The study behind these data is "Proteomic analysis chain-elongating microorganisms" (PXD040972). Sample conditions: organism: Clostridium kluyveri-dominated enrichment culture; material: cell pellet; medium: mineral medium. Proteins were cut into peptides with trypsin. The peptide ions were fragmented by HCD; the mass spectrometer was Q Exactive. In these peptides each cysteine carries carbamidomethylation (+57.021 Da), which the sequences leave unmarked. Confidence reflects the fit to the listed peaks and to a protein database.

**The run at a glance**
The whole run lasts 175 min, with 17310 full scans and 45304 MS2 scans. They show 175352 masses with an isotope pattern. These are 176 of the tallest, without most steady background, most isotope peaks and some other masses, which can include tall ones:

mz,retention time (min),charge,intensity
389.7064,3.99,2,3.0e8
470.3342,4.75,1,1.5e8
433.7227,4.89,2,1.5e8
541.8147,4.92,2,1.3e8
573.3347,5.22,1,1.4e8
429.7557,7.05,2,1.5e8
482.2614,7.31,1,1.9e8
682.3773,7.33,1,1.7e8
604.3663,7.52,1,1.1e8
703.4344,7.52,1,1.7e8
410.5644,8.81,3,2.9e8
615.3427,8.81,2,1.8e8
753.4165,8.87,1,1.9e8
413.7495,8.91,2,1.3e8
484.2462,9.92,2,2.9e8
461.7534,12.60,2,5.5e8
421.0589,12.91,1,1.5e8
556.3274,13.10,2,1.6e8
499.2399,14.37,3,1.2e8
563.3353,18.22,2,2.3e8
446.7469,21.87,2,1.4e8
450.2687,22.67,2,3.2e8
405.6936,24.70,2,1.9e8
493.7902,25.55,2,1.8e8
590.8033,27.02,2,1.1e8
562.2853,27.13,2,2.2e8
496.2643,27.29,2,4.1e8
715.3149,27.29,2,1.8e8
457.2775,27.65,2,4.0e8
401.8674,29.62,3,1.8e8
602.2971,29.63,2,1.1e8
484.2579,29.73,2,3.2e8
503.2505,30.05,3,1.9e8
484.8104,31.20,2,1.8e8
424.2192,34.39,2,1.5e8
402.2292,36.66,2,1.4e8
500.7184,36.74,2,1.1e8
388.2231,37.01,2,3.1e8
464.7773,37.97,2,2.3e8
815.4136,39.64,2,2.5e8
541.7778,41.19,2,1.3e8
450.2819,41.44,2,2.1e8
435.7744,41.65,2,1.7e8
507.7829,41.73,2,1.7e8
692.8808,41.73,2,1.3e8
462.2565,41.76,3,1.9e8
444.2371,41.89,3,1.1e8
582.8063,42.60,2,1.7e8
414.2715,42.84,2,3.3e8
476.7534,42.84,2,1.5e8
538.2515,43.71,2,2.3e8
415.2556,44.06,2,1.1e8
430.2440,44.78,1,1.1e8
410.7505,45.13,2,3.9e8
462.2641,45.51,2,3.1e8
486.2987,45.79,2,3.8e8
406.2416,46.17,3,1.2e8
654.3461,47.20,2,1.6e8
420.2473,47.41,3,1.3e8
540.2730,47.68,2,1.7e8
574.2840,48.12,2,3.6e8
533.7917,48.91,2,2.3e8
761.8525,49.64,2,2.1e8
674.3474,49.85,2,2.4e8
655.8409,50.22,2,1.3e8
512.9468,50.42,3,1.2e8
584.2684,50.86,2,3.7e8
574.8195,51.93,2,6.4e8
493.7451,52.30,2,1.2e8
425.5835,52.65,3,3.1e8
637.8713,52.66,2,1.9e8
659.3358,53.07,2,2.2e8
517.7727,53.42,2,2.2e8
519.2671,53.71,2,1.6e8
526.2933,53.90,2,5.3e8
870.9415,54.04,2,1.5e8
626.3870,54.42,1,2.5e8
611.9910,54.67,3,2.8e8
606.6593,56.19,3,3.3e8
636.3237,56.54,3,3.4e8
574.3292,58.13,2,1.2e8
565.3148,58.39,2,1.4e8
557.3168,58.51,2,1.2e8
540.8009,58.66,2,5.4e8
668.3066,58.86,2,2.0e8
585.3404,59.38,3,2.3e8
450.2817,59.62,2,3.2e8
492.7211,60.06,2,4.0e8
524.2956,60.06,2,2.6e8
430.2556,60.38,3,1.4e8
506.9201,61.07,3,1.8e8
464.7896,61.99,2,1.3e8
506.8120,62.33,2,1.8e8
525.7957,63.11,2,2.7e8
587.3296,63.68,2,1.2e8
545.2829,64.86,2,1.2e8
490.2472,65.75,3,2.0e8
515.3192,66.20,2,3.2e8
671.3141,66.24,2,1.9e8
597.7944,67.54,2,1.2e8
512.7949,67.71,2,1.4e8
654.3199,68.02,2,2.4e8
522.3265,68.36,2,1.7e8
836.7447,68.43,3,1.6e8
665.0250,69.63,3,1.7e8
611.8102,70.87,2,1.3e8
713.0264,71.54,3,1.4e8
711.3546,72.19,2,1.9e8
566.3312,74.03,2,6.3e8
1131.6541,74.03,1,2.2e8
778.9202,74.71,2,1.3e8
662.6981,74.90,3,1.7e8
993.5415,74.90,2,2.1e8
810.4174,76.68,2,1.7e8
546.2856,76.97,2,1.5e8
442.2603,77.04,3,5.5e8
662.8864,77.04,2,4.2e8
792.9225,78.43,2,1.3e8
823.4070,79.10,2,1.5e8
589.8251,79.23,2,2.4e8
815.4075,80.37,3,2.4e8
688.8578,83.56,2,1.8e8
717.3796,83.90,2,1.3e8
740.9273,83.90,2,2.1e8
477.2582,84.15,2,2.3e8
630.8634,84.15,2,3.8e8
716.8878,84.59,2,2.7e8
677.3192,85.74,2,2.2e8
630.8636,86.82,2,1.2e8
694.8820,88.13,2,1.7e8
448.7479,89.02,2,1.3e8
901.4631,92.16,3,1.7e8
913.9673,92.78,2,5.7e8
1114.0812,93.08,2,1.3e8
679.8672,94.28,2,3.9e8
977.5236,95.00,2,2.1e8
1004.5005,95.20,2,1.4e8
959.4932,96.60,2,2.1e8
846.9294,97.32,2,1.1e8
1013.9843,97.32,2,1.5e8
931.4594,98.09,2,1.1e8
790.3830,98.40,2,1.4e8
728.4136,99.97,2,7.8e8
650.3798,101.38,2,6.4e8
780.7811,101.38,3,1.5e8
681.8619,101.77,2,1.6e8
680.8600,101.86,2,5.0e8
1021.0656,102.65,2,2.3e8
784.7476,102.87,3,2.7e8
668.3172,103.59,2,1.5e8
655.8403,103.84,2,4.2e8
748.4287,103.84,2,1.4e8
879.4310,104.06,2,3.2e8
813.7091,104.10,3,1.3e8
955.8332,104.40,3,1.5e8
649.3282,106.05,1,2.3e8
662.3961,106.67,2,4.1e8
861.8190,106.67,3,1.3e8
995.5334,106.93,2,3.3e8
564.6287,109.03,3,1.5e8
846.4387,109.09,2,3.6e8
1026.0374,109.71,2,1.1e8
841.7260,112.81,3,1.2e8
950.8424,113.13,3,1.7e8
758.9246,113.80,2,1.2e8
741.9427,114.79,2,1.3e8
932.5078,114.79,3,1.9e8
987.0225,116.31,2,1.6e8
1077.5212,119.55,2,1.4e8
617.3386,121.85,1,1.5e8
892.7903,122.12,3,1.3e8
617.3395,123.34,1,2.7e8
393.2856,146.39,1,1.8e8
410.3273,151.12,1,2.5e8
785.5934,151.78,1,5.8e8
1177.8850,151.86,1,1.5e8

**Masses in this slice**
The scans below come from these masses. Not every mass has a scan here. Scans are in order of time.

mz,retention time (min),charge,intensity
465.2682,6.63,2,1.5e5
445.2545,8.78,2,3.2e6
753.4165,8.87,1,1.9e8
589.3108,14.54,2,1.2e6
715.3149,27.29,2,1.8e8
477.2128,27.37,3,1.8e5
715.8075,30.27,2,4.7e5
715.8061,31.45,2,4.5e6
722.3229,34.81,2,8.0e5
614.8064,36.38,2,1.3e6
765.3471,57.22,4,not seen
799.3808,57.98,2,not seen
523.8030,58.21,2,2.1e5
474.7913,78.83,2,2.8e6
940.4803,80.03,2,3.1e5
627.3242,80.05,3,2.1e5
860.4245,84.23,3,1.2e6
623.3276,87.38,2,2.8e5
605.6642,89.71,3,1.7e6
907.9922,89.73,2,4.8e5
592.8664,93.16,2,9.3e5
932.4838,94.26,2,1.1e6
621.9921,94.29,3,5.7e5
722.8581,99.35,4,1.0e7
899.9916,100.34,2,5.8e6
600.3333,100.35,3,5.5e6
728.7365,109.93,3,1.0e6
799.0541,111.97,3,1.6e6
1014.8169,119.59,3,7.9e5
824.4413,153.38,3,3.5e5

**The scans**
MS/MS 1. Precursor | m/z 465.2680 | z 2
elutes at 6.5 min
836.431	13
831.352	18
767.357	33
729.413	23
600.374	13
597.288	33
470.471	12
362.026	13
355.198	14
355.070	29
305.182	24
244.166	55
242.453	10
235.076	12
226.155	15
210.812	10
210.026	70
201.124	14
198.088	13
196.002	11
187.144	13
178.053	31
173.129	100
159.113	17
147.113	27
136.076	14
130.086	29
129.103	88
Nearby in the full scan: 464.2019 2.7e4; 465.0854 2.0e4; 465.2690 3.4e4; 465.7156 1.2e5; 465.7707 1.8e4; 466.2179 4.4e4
Fragment ions: 129.103 y1-H2O | 130.086 y1-NH3 | 147.113 y1 | 173.129 a2 | 201.124 b2 | 226.155 y2-H2O | 244.166 y2 | 355.198 y3-H2O | 600.374 y5 | 729.413 y6
Sequence: SIEKVEPK
Confidence in the match: fair, 80%
Not ruled out: none of these - speculative, 20%

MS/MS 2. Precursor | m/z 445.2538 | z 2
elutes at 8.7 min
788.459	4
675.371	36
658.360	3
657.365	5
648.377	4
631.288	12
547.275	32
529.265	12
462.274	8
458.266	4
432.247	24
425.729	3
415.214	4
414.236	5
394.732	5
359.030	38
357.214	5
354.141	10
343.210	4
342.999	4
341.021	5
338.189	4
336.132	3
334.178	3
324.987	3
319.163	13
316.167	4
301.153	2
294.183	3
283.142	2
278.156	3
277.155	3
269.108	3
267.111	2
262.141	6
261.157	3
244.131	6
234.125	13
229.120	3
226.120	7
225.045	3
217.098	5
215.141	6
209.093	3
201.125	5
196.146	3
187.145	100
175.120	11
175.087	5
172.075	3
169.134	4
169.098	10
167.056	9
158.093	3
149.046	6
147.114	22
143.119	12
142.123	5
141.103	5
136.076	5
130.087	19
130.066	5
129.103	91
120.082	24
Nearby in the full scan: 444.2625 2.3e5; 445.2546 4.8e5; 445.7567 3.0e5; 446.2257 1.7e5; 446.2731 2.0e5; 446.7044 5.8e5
Fragment ions: 129.103 y1-H2O | 130.087 y1-NH3 | 147.114 y1 | 187.145 a2 | 201.125 internal DL-CO | 215.141 b2 | 229.120 internal DL | 244.131 y2-H2O | 262.141 y2 | 301.153 y3-H2O | 319.163 y3 | 338.189 y6^2 | 357.214 internal LKD | 394.732 y7^2 | 414.236 y4-H2O | 432.247 y4 | 458.266 b4 | 529.265 y5-H2O | 547.275 y5 | 657.365 y6-H2O | 675.371 y6 | 788.459 y7
Sequence: TLKDLGDK
Confidence in the match: firm, 99%
Not ruled out: none

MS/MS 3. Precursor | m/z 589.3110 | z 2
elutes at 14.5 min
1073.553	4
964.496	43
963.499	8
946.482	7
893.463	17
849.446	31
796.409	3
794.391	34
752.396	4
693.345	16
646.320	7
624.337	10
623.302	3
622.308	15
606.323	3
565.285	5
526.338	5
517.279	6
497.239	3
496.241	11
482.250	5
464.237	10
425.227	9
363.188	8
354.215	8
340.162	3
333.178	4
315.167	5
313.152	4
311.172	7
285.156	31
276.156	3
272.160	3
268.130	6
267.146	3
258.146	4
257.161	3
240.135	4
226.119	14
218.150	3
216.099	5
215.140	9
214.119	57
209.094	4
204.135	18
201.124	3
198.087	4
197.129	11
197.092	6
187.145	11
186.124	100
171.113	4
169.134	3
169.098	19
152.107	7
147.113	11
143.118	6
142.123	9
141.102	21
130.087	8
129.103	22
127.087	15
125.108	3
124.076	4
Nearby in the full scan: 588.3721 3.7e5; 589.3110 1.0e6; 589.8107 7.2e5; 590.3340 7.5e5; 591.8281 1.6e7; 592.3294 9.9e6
Fragment ions: 129.103 y1-H2O | 130.087 y1-NH3 | 147.113 y1 | 186.124 y2-H2O | 187.145 a2 | 197.129 b2-H2O | 204.135 y2 | 215.140 b2 | 311.172 b3-H2O | 313.152 internal TNP | 315.167 y3-H2O | 333.178 y3 | 340.162 internal NPQ | 354.215 internal PQK | 425.227 y7^2 | 482.250 y8^2 | 496.241 y4 | 517.279 internal PQKY | 606.323 y5-H2O | 624.337 y5 | 646.320 internal PQKYE | 752.396 y6 | 849.446 y7 | 963.499 y8
Sequence: LTNPQKYEGK
Confidence in the match: good, 90%
Not ruled out: none

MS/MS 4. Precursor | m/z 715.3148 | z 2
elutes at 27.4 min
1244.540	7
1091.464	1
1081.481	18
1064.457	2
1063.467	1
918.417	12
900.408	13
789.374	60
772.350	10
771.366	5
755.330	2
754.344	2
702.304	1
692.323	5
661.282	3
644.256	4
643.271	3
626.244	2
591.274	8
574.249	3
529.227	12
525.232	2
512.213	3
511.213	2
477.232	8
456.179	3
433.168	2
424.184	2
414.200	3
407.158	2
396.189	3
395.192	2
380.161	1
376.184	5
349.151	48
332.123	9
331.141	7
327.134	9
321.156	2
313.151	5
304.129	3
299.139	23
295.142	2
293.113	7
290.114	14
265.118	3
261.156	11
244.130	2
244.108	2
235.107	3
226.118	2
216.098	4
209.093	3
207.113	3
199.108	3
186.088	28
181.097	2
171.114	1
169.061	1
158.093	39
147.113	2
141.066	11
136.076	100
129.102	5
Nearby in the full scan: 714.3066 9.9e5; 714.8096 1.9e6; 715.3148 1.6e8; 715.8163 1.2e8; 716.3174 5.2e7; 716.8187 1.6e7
Fragment ions: 129.102 y1-H2O | 136.076 immonium Y | 147.113 y1 | 158.093 a2 | 169.061 b2-NH3 | 171.114 internal PT-CO | 181.097 internal PT-H2O | 186.088 b2 | 199.108 internal PT | 207.113 internal AY-CO | 216.098 internal TN | 235.107 internal AY | 244.130 y2-NH3 | 261.156 y2 | 265.118 internal YE-CO | 293.113 internal YE | 295.142 internal PTN-H2O | 299.139 internal YY-CO | 313.151 internal PTN | 321.156 a3 | 327.134 internal YY | 331.141 b3-H2O | 332.123 b3-NH3 | 349.151 b3 | 376.184 y3 | 395.192 y7^2 | 414.200 internal PTNT | 456.179 internal YYE | 477.232 y4 | 512.213 b4 | 529.227 internal PTNTD | 574.249 y5-NH3 | 591.274 y5 | 643.271 internal PTNTDN | 692.323 y6 | 771.366 y7-H2O | 772.350 y7-NH3 | 789.374 y7 | 900.408 y8-H2O | 918.417 y8 | 1063.467 y9-H2O | 1064.457 y9-NH3 | 1081.481 y9 | 1244.540 y10
Sequence: NAYYEPTNTDNK
Confidence in the match: firm, 99%
Not ruled out: none

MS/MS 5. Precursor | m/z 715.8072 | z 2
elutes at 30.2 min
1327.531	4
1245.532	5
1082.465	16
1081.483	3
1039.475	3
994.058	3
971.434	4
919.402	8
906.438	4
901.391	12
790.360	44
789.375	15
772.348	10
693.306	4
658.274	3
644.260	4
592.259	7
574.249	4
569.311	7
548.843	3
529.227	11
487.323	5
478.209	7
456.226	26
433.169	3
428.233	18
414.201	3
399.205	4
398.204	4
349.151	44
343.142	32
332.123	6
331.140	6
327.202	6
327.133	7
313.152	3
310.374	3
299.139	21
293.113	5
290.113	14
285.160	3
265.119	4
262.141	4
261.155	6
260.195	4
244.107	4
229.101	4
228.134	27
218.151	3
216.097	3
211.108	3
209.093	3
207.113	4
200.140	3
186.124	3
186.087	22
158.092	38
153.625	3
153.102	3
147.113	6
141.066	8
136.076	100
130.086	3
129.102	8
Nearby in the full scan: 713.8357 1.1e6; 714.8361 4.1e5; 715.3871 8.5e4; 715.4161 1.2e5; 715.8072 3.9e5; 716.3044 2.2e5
Against scan 4, the neutral mass is about 0.98 Da heavier. Recurring here: that scan's b2, b3 and y1. Moved by the same mass: that scan's y2 to 262.141, y5 to 592.259, y6 to 693.306, y7 to 790.360, y8 to 919.402.
Fragment ions: 129.102 y1-H2O | 130.086 y1-NH3 | 136.076 immonium Y | 147.113 y1 | 158.092 a2 | 186.087 b2 | 216.097 internal TN | 262.141 y2 | 265.119 internal YE-CO | 293.113 internal YE | 299.139 internal YY-CO | 313.152 internal PTN | 327.133 internal YY | 331.140 b3-H2O | 332.123 b3-NH3 | 349.151 b3 | 414.201 internal PTNT | 529.227 internal PTNTD | 574.249 y5-H2O | 592.259 y5 | 693.306 y6 | 772.348 y7-H2O | 790.360 y7 | 901.391 y8-H2O | 919.402 y8 | 1082.465 y9 | 1245.532 y10
Sequence: NAYYEPTNTDN[Deamidated]K
Confidence in the match: good, 95%
Not ruled out: none

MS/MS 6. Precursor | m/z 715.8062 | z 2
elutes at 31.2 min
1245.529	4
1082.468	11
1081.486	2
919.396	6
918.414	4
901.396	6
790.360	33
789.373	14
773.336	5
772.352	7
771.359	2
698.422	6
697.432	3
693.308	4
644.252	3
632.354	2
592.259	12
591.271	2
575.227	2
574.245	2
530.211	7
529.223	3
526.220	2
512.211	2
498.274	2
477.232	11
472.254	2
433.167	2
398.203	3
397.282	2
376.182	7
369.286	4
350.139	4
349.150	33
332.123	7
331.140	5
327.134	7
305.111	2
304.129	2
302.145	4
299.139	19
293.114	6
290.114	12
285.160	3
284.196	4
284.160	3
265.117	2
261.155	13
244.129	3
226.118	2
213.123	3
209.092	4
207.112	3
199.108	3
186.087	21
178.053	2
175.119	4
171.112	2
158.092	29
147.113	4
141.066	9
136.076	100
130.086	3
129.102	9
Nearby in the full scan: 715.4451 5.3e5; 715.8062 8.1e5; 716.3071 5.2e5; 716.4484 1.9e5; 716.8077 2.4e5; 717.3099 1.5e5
Same precursor as scan 5. A modification may sit on another residue here, which would move the fragments between the two sites. Recurring here: scan 5's b3, y1, y5, y6, y7, y8, y9 and y10.
Fragment ions: 129.102 y1-H2O | 130.086 y1-NH3 | 136.076 immonium Y | 147.113 y1 | 158.092 a2 | 171.112 internal PT-CO | 186.087 b2 | 199.108 internal PT | 244.129 y2-NH3 | 261.155 y2 | 265.117 internal YE-CO | 293.114 internal YE | 299.139 internal YY-CO | 327.134 internal YY | 331.140 b3-H2O | 332.123 b3-NH3 | 349.150 b3 | 376.182 y3 | 477.232 y4 | 512.211 b4 | 530.211 internal PTN[Deamidated]TD | 574.245 y5-H2O | 575.227 y5-NH3 | 592.259 y5 | 644.252 internal PTN[Deamidated]TDN | 693.308 y6 | 772.352 y7-H2O | 773.336 y7-NH3 | 790.360 y7 | 901.396 y8-H2O | 919.396 y8 | 1082.468 y9 | 1245.529 y10
Sequence: NAYYEPTN[Deamidated]TDNK
Confidence in the match: firm, 98%
Not ruled out: none

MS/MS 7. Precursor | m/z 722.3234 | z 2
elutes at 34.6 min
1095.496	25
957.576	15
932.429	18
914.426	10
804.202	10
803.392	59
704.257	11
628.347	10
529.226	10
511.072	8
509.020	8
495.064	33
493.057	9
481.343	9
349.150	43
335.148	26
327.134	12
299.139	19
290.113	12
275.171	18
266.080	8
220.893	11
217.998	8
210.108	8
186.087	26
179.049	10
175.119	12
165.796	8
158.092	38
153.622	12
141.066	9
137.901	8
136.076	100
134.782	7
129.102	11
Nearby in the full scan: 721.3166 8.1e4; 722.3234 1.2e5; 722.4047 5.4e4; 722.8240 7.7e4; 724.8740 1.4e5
Fragment ions: none made
Sequence: no reliable match

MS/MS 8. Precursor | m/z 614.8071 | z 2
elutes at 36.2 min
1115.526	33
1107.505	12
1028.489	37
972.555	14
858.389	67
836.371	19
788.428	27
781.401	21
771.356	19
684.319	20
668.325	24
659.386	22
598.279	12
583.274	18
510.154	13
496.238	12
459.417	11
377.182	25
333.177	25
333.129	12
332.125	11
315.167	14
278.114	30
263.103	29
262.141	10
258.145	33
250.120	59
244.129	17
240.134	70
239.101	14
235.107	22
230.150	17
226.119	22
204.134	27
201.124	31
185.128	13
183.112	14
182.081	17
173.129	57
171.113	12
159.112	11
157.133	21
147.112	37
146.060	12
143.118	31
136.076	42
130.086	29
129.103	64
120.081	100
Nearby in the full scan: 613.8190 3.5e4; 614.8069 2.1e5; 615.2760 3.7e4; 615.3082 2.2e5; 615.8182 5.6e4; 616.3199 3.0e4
Fragment ions: 129.103 y1-H2O | 130.086 y1-NH3 | 136.076 immonium Y | 143.118 internal GI-CO | 147.112 y1 | 171.113 internal GI | 173.129 a2 | 183.112 b2-H2O | 201.124 b2 | 204.134 y2 | 230.150 a3 | 240.134 b3-H2O | 258.145 b3 | 315.167 y3-H2O | 333.177 y3 | 496.238 y4 | 583.274 y5 | 684.319 y6 | 771.356 y7 | 858.389 y8 | 1028.489 y10 | 1115.526 y11
Sequence: ISGISSTSYEGK
Confidence in the match: firm, 99%
Not ruled out: none

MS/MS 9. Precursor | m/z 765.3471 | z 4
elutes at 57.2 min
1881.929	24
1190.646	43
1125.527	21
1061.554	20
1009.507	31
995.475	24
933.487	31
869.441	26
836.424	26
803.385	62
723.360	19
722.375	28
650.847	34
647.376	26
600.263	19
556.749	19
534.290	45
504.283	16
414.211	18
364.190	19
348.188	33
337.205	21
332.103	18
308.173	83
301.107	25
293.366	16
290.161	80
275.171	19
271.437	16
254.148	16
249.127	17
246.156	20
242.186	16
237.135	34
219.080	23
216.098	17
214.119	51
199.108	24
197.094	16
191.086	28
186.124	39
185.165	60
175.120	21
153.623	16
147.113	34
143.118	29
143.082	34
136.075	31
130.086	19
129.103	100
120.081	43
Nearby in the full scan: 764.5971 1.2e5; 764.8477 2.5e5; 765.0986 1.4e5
Fragment ions: 120.081 immonium F | 129.103 y1-H2O | 130.086 y1-NH3 | 136.075 immonium Y | 143.118 a2 | 147.113 y1 | 275.171 y2 | 290.161 b3-H2O | 308.173 b3 | 556.749 b9^2 | 600.263 b10^2 | 722.375 y7 | 869.441 y8 | 1125.527 y11-NH3
Sequence: GIHPEYYHDSVVKCACGN[Deamidated]TFTTGSTQK
Confidence in the match: fair, 65%
Not ruled out: GIHPEYYHDSVVKCACGNTFTTGSTQK selected as M+1 - speculative, 20%

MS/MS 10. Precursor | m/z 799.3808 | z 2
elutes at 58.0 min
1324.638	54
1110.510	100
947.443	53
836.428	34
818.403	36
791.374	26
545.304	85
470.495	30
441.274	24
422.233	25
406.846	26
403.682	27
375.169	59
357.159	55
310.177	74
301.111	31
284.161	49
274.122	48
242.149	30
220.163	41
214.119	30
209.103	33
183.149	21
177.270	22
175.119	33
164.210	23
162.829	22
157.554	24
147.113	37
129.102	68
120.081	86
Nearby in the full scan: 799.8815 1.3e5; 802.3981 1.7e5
Fragment ions: 175.119 y1 | 242.149 internal IQ | 274.122 b2 | 357.159 b3-H2O | 375.169 b3 | 545.304 y4 | 818.403 y7 | 947.443 y8 | 1110.510 y9 | 1324.638 y11
Sequence: ICTIYEGTN[Deamidated]EIQR
Confidence in the match: firm, 98%
Not ruled out: none

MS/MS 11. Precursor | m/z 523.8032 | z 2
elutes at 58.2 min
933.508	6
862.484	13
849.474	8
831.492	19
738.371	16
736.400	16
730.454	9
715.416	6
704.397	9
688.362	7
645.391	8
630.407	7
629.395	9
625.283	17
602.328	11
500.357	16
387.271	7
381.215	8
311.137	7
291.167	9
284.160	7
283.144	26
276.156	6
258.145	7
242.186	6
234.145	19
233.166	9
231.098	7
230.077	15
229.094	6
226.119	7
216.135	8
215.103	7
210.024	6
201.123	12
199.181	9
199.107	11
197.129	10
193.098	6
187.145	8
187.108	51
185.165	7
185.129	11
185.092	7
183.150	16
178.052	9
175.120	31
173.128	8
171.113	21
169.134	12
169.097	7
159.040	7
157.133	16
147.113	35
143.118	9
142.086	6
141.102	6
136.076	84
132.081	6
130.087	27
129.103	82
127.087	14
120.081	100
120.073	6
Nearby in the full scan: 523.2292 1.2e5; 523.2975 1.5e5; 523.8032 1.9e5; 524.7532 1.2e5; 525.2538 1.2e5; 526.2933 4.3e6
Fragment ions: 120.081 immonium F | 129.103 y1-H2O | 130.087 y1-NH3 | 147.113 y1 | 157.133 a2 | 185.129 b2 | 242.186 y2-H2O | 602.328 y5 | 715.416 y6 | 862.484 y7 | 933.508 y8
Sequence: IAFINNNIK
Confidence in the match: firm, 98%
Not ruled out: none

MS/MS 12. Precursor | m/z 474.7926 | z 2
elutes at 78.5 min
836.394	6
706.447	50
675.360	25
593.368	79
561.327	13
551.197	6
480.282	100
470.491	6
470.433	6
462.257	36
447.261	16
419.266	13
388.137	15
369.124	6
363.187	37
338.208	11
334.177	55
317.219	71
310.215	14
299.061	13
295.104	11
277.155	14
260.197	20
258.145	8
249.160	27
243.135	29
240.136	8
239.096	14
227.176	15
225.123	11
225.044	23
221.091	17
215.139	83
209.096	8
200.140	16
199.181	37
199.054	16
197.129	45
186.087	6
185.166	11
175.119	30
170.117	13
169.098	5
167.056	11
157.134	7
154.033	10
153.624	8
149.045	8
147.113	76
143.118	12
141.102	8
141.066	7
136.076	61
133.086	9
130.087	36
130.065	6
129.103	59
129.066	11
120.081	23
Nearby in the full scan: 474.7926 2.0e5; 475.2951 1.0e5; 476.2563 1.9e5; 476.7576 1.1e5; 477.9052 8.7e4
Fragment ions: 129.103 y1-H2O | 130.087 y1-NH3 | 136.076 immonium Y | 147.113 y1 | 199.181 internal LI-CO | 215.139 a2 | 221.091 internal YG | 225.123 b2-H2O | 227.176 internal LI | 243.135 b2 | 249.160 internal IY-CO | 260.197 y2 | 277.155 internal IY | 317.219 y3 | 334.177 internal IYG | 338.208 b3-H2O | 447.261 internal IIYG | 480.282 y4 | 593.368 y5 | 706.447 y6
Sequence: ELIIYGLK
Confidence in the match: firm, 99%
Not ruled out: none

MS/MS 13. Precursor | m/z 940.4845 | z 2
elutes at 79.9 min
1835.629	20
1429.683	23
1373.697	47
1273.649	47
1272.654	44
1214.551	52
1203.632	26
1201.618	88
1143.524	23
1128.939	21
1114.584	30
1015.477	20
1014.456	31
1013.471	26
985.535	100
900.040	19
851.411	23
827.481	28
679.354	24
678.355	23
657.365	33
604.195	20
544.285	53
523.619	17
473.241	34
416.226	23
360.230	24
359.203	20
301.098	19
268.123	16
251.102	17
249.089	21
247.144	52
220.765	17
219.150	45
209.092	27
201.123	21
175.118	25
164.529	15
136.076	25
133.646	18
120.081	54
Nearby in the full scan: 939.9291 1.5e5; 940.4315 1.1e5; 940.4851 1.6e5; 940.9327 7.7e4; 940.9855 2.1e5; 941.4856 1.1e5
Fragment ions: 120.081 immonium F | 175.118 y1 | 219.150 a2 | 247.144 b2 | 249.089 internal M[Oxidation]T | 359.203 y3 | 360.230 b3 | 416.226 y4 | 473.241 y5 | 544.285 y6 | 657.365 y7 | 678.355 y15-H2O^2 | 679.354 b6 | 827.481 y9 | 985.535 y11 | 1114.584 y12 | 1201.618 y13 | 1272.654 y14 | 1273.649 y14 iso1 | 1373.697 y15
Sequence: VFIM[Oxidation]TASEGTGIIAGGPSR
Confidence in the match: firm, 99%
Not ruled out: none

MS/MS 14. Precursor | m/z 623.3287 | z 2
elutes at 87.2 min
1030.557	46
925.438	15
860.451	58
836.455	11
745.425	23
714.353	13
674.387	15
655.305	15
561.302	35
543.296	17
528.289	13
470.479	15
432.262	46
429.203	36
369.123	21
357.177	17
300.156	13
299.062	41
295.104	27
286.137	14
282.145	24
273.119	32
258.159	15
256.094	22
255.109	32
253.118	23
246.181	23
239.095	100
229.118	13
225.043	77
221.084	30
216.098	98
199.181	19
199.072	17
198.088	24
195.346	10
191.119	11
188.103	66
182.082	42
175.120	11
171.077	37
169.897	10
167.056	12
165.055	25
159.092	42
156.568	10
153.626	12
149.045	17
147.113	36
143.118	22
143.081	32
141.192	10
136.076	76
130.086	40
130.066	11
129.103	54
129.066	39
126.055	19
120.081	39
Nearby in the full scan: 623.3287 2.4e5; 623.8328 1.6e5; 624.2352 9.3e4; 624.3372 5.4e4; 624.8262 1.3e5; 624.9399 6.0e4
Fragment ions: 129.103 y1-H2O | 130.086 y1-NH3 | 147.113 y1 | 159.092 immonium W | 188.103 a2 | 198.088 b2-H2O | 199.072 b2-NH3 | 216.098 b2 | 246.181 y2 | 255.109 b3-H2O | 256.094 b3-NH3 | 273.119 b3 | 286.137 internal GID | 300.156 internal IDA | 357.177 internal GIDA | 432.262 y3 | 543.296 y4-H2O | 561.302 y4 | 674.387 y5 | 745.425 y6 | 860.451 y7 | 1030.557 y9
Sequence: NTGIDAIEWVK
Confidence in the match: firm, 99%
Not ruled out: none

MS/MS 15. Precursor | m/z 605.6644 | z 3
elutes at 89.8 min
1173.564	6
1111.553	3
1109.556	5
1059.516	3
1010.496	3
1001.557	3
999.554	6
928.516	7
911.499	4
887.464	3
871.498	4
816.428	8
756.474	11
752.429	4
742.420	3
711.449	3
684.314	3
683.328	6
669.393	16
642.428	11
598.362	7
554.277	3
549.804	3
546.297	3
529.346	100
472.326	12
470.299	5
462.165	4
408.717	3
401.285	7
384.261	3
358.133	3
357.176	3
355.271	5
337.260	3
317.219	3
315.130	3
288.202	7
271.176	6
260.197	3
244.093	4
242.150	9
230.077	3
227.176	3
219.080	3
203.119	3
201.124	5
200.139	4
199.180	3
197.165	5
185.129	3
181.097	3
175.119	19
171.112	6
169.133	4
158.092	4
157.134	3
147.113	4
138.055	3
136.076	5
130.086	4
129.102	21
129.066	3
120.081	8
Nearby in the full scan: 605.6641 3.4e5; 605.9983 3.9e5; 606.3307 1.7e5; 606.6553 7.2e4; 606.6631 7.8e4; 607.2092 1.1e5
Fragment ions: 129.066 internal AG | 157.134 internal AL-CO | 158.092 y1-NH3 | 169.133 b3-H2O^2 | 171.112 internal IG | 175.119 y1 | 185.129 internal AL | 199.180 internal LL-CO | 219.080 internal AM[Oxidation] | 227.176 internal LL | 230.077 internal DN | 242.150 internal IGA | 244.093 internal DQ | 271.176 y2-NH3 | 288.202 y2 | 315.130 internal DQA | 337.260 b3-H2O | 355.271 b3 | 357.176 internal LDQ | 358.133 internal AGDN | 384.261 y3-NH3 | 401.285 y3 | 408.717 b7^2 | 462.165 internal DQAM[Oxidation] | 470.299 b4 | 472.326 y4 | 529.346 y5 | 598.362 b5 | 642.428 y6 | 669.393 b6 | 752.429 b7-CH4SO | 756.474 y7 | 816.428 b7 | 871.498 y8 | 887.464 b8 | 911.499 y9-NH3 | 928.516 y9 | 999.554 y10 | 1059.516 b10 | 1109.556 b11-CH4SO | 1173.564 b11
Sequence: KLLDQAM[Oxidation]AGDNIGALLR
Confidence in the match: firm, 99%
Not ruled out: none

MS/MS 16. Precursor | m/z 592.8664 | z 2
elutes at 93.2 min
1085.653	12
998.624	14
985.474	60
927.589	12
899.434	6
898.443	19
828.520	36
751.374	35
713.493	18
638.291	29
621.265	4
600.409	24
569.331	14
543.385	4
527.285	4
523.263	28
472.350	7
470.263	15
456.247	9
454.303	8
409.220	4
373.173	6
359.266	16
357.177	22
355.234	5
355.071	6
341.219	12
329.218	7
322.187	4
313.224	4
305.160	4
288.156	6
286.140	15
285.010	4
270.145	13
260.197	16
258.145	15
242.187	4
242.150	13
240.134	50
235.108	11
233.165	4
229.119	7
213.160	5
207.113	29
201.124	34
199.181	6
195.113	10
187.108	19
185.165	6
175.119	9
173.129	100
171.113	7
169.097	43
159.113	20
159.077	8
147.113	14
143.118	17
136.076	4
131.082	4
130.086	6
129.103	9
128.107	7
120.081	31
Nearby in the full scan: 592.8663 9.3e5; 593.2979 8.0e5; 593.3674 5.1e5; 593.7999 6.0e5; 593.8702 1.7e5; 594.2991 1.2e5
Fragment ions: 129.103 y1-H2O | 130.086 y1-NH3 | 147.113 y1 | 159.113 a2 | 169.097 b2-H2O | 187.108 b2 | 240.134 b3-H2O | 242.150 internal LGA | 242.187 y2-H2O | 258.145 b3 | 260.197 y2 | 286.140 internal AVD | 341.219 internal GAIV | 355.234 internal LGAI | 357.177 internal DLGA | 359.266 y3 | 373.173 internal SAVD | 472.350 y4 | 543.385 y5 | 600.409 y6 | 713.493 y7 | 828.520 y8 | 927.589 y9 | 998.624 y10 | 1085.653 y11
Sequence: VSAVDLGAIVIK
Confidence in the match: firm, 99%
Not ruled out: none

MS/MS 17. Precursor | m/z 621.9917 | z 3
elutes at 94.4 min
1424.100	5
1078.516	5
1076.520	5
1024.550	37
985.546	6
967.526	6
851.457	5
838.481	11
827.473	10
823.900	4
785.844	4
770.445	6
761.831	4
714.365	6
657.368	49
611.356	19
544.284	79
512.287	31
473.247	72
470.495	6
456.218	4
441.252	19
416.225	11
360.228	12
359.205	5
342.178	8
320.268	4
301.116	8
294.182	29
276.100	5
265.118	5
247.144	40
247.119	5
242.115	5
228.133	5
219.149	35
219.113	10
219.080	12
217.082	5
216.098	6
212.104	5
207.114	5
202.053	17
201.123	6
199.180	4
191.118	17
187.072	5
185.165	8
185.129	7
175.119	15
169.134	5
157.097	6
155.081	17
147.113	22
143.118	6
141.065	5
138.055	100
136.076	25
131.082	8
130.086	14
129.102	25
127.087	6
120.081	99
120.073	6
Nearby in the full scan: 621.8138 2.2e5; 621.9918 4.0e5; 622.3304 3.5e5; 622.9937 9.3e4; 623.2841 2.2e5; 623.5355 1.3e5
Relative to scan 13, this peptide measures about 16.00 Da lighter. Shared peaks include that scan's y1, y3, y4, y5, y6, y7, y9 and y11.
Fragment ions: 120.081 immonium F | 127.087 internal GP-CO | 155.081 internal GP | 175.119 y1 | 185.129 internal IA | 187.072 internal EG | 212.104 internal GGP | 216.098 internal GTG | 217.082 internal SE | 219.149 a2 | 242.115 internal GPS | 247.144 b2 | 342.178 y3-NH3 | 359.205 y3 | 360.228 b3 | 416.225 y4 | 456.218 y5-NH3 | 473.247 y5 | 544.284 y6 | 657.368 y7 | 770.445 y8 | 827.473 y9 | 967.526 y11-H2O | 985.546 y11
Sequence: VFIMTASEGTGIIAGGPSR
Confidence in the match: firm, 99%
Not ruled out: none

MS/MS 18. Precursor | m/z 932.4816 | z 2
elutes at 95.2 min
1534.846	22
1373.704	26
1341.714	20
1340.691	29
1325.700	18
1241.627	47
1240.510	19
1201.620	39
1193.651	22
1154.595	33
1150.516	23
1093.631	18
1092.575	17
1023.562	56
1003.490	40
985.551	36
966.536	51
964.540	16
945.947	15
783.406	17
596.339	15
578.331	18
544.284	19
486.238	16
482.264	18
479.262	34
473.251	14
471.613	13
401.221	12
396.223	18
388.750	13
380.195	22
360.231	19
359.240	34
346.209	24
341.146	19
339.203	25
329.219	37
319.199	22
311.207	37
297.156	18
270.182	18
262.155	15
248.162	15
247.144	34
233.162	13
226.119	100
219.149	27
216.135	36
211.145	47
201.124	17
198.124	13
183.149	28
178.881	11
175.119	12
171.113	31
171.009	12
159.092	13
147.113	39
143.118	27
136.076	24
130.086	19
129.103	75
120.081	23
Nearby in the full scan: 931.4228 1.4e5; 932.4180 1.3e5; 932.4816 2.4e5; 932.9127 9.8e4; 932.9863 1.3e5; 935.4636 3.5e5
Same neutral mass as scan 17, at another charge. Shared peaks include that scan's b2, b3, y1, y5, y6 and y11.
Fragment ions: 120.081 immonium F | 175.119 y1 | 219.149 a2 | 247.144 b2 | 262.155 y2 | 360.231 b3 | 473.251 y5 | 544.284 y6 | 985.551 y11 | 1201.620 y13 | 1373.704 y15
Sequence: VFIMTASEGTGIIAGGPSR
Confidence in the match: firm, 99%
Not ruled out: none

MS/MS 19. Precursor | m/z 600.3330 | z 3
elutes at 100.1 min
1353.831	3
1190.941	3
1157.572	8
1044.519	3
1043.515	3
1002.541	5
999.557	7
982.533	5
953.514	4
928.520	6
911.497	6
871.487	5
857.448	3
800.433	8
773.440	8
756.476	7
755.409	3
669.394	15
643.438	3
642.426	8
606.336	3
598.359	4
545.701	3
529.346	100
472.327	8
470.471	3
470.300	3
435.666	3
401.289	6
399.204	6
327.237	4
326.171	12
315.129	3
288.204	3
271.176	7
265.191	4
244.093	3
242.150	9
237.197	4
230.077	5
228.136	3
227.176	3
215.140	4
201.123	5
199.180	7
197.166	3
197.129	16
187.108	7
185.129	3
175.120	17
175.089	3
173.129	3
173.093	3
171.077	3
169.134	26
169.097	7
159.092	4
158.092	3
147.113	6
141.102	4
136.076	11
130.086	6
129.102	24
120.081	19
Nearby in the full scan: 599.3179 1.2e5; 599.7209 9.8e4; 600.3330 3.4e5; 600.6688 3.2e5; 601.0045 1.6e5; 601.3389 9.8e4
Against scan 15, this peptide measures about 15.99 Da lighter. The peaks in common include scan 15's y2, y3, y4, y5, y6, y7, y9 and y10. Shifted by that mass: scan 15's b7 to 800.433, b8 to 871.487, b10 to 1043.515, b11 to 1157.572.
Fragment ions: 158.092 y1-NH3 | 169.134 b3-H2O^2 | 175.120 y1 | 185.129 internal AL | 199.180 internal LL-CO | 227.176 internal LL | 228.136 internal NI | 230.077 internal DN | 242.150 internal IGA | 244.093 internal DQ | 271.176 y2-NH3 | 288.204 y2 | 315.129 internal DQA | 401.289 y3 | 470.300 b4 | 472.327 y4 | 529.346 y5 | 598.359 b5 | 642.426 y6 | 669.394 b6 | 756.476 y7 | 800.433 b7 | 871.487 b8 | 911.497 y9-NH3 | 928.520 y9 | 982.533 y10-NH3 | 999.557 y10 | 1043.515 b10 | 1044.519 b10 iso1 | 1157.572 b11
Sequence: KLLDQAMAGDNIGALLR
Confidence in the match: firm, 99%
Not ruled out: none

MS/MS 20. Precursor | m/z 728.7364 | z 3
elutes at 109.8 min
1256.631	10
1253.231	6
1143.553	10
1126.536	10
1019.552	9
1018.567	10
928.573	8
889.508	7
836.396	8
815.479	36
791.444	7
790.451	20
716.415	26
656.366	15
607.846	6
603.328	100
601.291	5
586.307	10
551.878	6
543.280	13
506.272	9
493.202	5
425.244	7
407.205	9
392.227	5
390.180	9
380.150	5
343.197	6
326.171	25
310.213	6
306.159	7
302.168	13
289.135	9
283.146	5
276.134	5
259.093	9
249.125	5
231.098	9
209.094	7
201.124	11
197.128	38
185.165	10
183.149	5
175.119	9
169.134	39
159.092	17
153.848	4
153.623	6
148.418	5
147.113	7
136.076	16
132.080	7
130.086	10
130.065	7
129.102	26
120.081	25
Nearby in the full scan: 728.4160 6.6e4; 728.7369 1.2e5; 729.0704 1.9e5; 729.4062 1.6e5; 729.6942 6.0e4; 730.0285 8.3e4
Fragment ions: 169.134 internal PV-CO | 175.119 y1 | 197.128 internal PV | 201.124 internal LS | 231.098 a2 | 259.093 b2 | 302.168 y5^2 | 310.213 internal VIP | 390.180 y3-NH3 | 407.205 y3 | 506.272 y4 | 586.307 y5-NH3 | 603.328 y5 | 716.415 y6 | 791.444 b15^2 | 815.479 y7 | 889.508 b17^2 | 928.573 y8 | 1019.552 y19-NH3^2 | 1126.536 b11-NH3 | 1143.553 b11 | 1256.631 b12
Sequence: EELSGALKAD[Methyl]DLIVIPVMTR
Confidence in the match: speculative, 10%
Not ruled out: EELSGALKADD[Methyl]LIVIPVMTR - speculative, 10%; EELSGALK[Methyl]ADDLIVIPVMTR - speculative, 5%; none of these - fair, 75%

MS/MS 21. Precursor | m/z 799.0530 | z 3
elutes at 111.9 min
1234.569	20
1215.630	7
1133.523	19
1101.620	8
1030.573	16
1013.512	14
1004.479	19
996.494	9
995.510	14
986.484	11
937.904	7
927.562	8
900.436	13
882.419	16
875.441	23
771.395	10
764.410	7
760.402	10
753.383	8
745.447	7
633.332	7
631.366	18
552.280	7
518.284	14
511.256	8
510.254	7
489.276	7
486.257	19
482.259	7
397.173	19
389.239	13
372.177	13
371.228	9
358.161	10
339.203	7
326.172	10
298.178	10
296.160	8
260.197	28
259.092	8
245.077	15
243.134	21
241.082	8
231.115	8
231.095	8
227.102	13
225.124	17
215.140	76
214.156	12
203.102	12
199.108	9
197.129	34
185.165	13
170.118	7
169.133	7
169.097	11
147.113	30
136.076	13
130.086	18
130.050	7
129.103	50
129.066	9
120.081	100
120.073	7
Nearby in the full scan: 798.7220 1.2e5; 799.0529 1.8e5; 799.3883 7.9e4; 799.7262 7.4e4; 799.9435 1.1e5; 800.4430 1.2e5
Fragment ions: 120.081 immonium F | 129.103 y1-H2O | 130.086 y1-NH3 | 147.113 y1 | 215.140 a2 | 225.124 b2-H2O | 241.082 internal EE-H2O | 243.134 b2 | 245.077 internal DE | 259.092 internal EE | 260.197 y2 | 358.161 internal DEI | 371.228 y3-H2O | 372.177 internal ELE | 389.239 y3 | 397.173 b4-H2O | 486.257 internal IKDE | 510.254 b5-H2O | 511.256 b5-H2O iso1 | 518.284 y4 | 631.366 y5 | 753.383 b7-H2O | 760.402 y6 | 771.395 b7 | 875.441 y7 | 882.419 b8-H2O | 900.436 b8 | 986.484 y8-H2O | 995.510 b9-H2O | 996.494 b9-NH3 | 1004.479 y8 | 1013.512 b9 | 1133.523 y9 | 1234.569 y10
Sequence: EIGDIKDEIFTEEDELEEIK selected as M+1
Confidence in the match: firm, 99%
Not ruled out: none

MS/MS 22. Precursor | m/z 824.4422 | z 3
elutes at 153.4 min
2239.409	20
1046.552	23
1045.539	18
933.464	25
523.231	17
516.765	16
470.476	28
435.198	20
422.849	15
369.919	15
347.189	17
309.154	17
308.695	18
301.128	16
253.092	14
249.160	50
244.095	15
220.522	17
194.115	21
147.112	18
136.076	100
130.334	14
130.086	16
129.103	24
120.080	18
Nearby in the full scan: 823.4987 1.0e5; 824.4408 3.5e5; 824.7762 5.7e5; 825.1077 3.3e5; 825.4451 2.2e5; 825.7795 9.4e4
Fragment ions: none made
Sequence: unidentified

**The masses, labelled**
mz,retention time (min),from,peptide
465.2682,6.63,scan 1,SIEKVEPK (uncertain)
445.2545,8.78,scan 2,TLKDLGDK
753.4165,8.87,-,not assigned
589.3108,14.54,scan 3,LTNPQKYEGK
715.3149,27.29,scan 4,NAYYEPTNTDNK
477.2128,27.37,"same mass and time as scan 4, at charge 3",NAYYEPTNTDNK
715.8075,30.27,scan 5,NAYYEPTNTDN[Deamidated]K
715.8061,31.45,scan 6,NAYYEPTN[Deamidated]TDNK
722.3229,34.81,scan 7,not assigned
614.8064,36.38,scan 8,ISGISSTSYEGK
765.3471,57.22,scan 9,GIHPEYYHDSVVKCACGN[Deamidated]TFTTGSTQK (uncertain)
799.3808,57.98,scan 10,ICTIYEGTN[Deamidated]EIQR
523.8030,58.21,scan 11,IAFINNNIK
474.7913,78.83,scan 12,ELIIYGLK
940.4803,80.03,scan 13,VFIM[Oxidation]TASEGTGIIAGGPSR
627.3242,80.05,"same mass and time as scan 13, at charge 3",VFIM[Oxidation]TASEGTGIIAGGPSR
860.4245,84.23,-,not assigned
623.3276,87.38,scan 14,NTGIDAIEWVK
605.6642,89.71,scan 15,KLLDQAM[Oxidation]AGDNIGALLR
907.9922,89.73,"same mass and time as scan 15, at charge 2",KLLDQAM[Oxidation]AGDNIGALLR
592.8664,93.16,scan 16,VSAVDLGAIVIK
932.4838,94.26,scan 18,VFIMTASEGTGIIAGGPSR
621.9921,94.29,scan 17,VFIMTASEGTGIIAGGPSR
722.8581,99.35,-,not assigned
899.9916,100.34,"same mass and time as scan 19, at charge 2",KLLDQAMAGDNIGALLR
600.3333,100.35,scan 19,KLLDQAMAGDNIGALLR
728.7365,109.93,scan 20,EELSGALKAD[Methyl]DLIVIPVMTR (only a guess)
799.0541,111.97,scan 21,EIGDIKDEIFTEEDELEEIK selected as M+1
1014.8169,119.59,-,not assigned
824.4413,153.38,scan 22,not assigned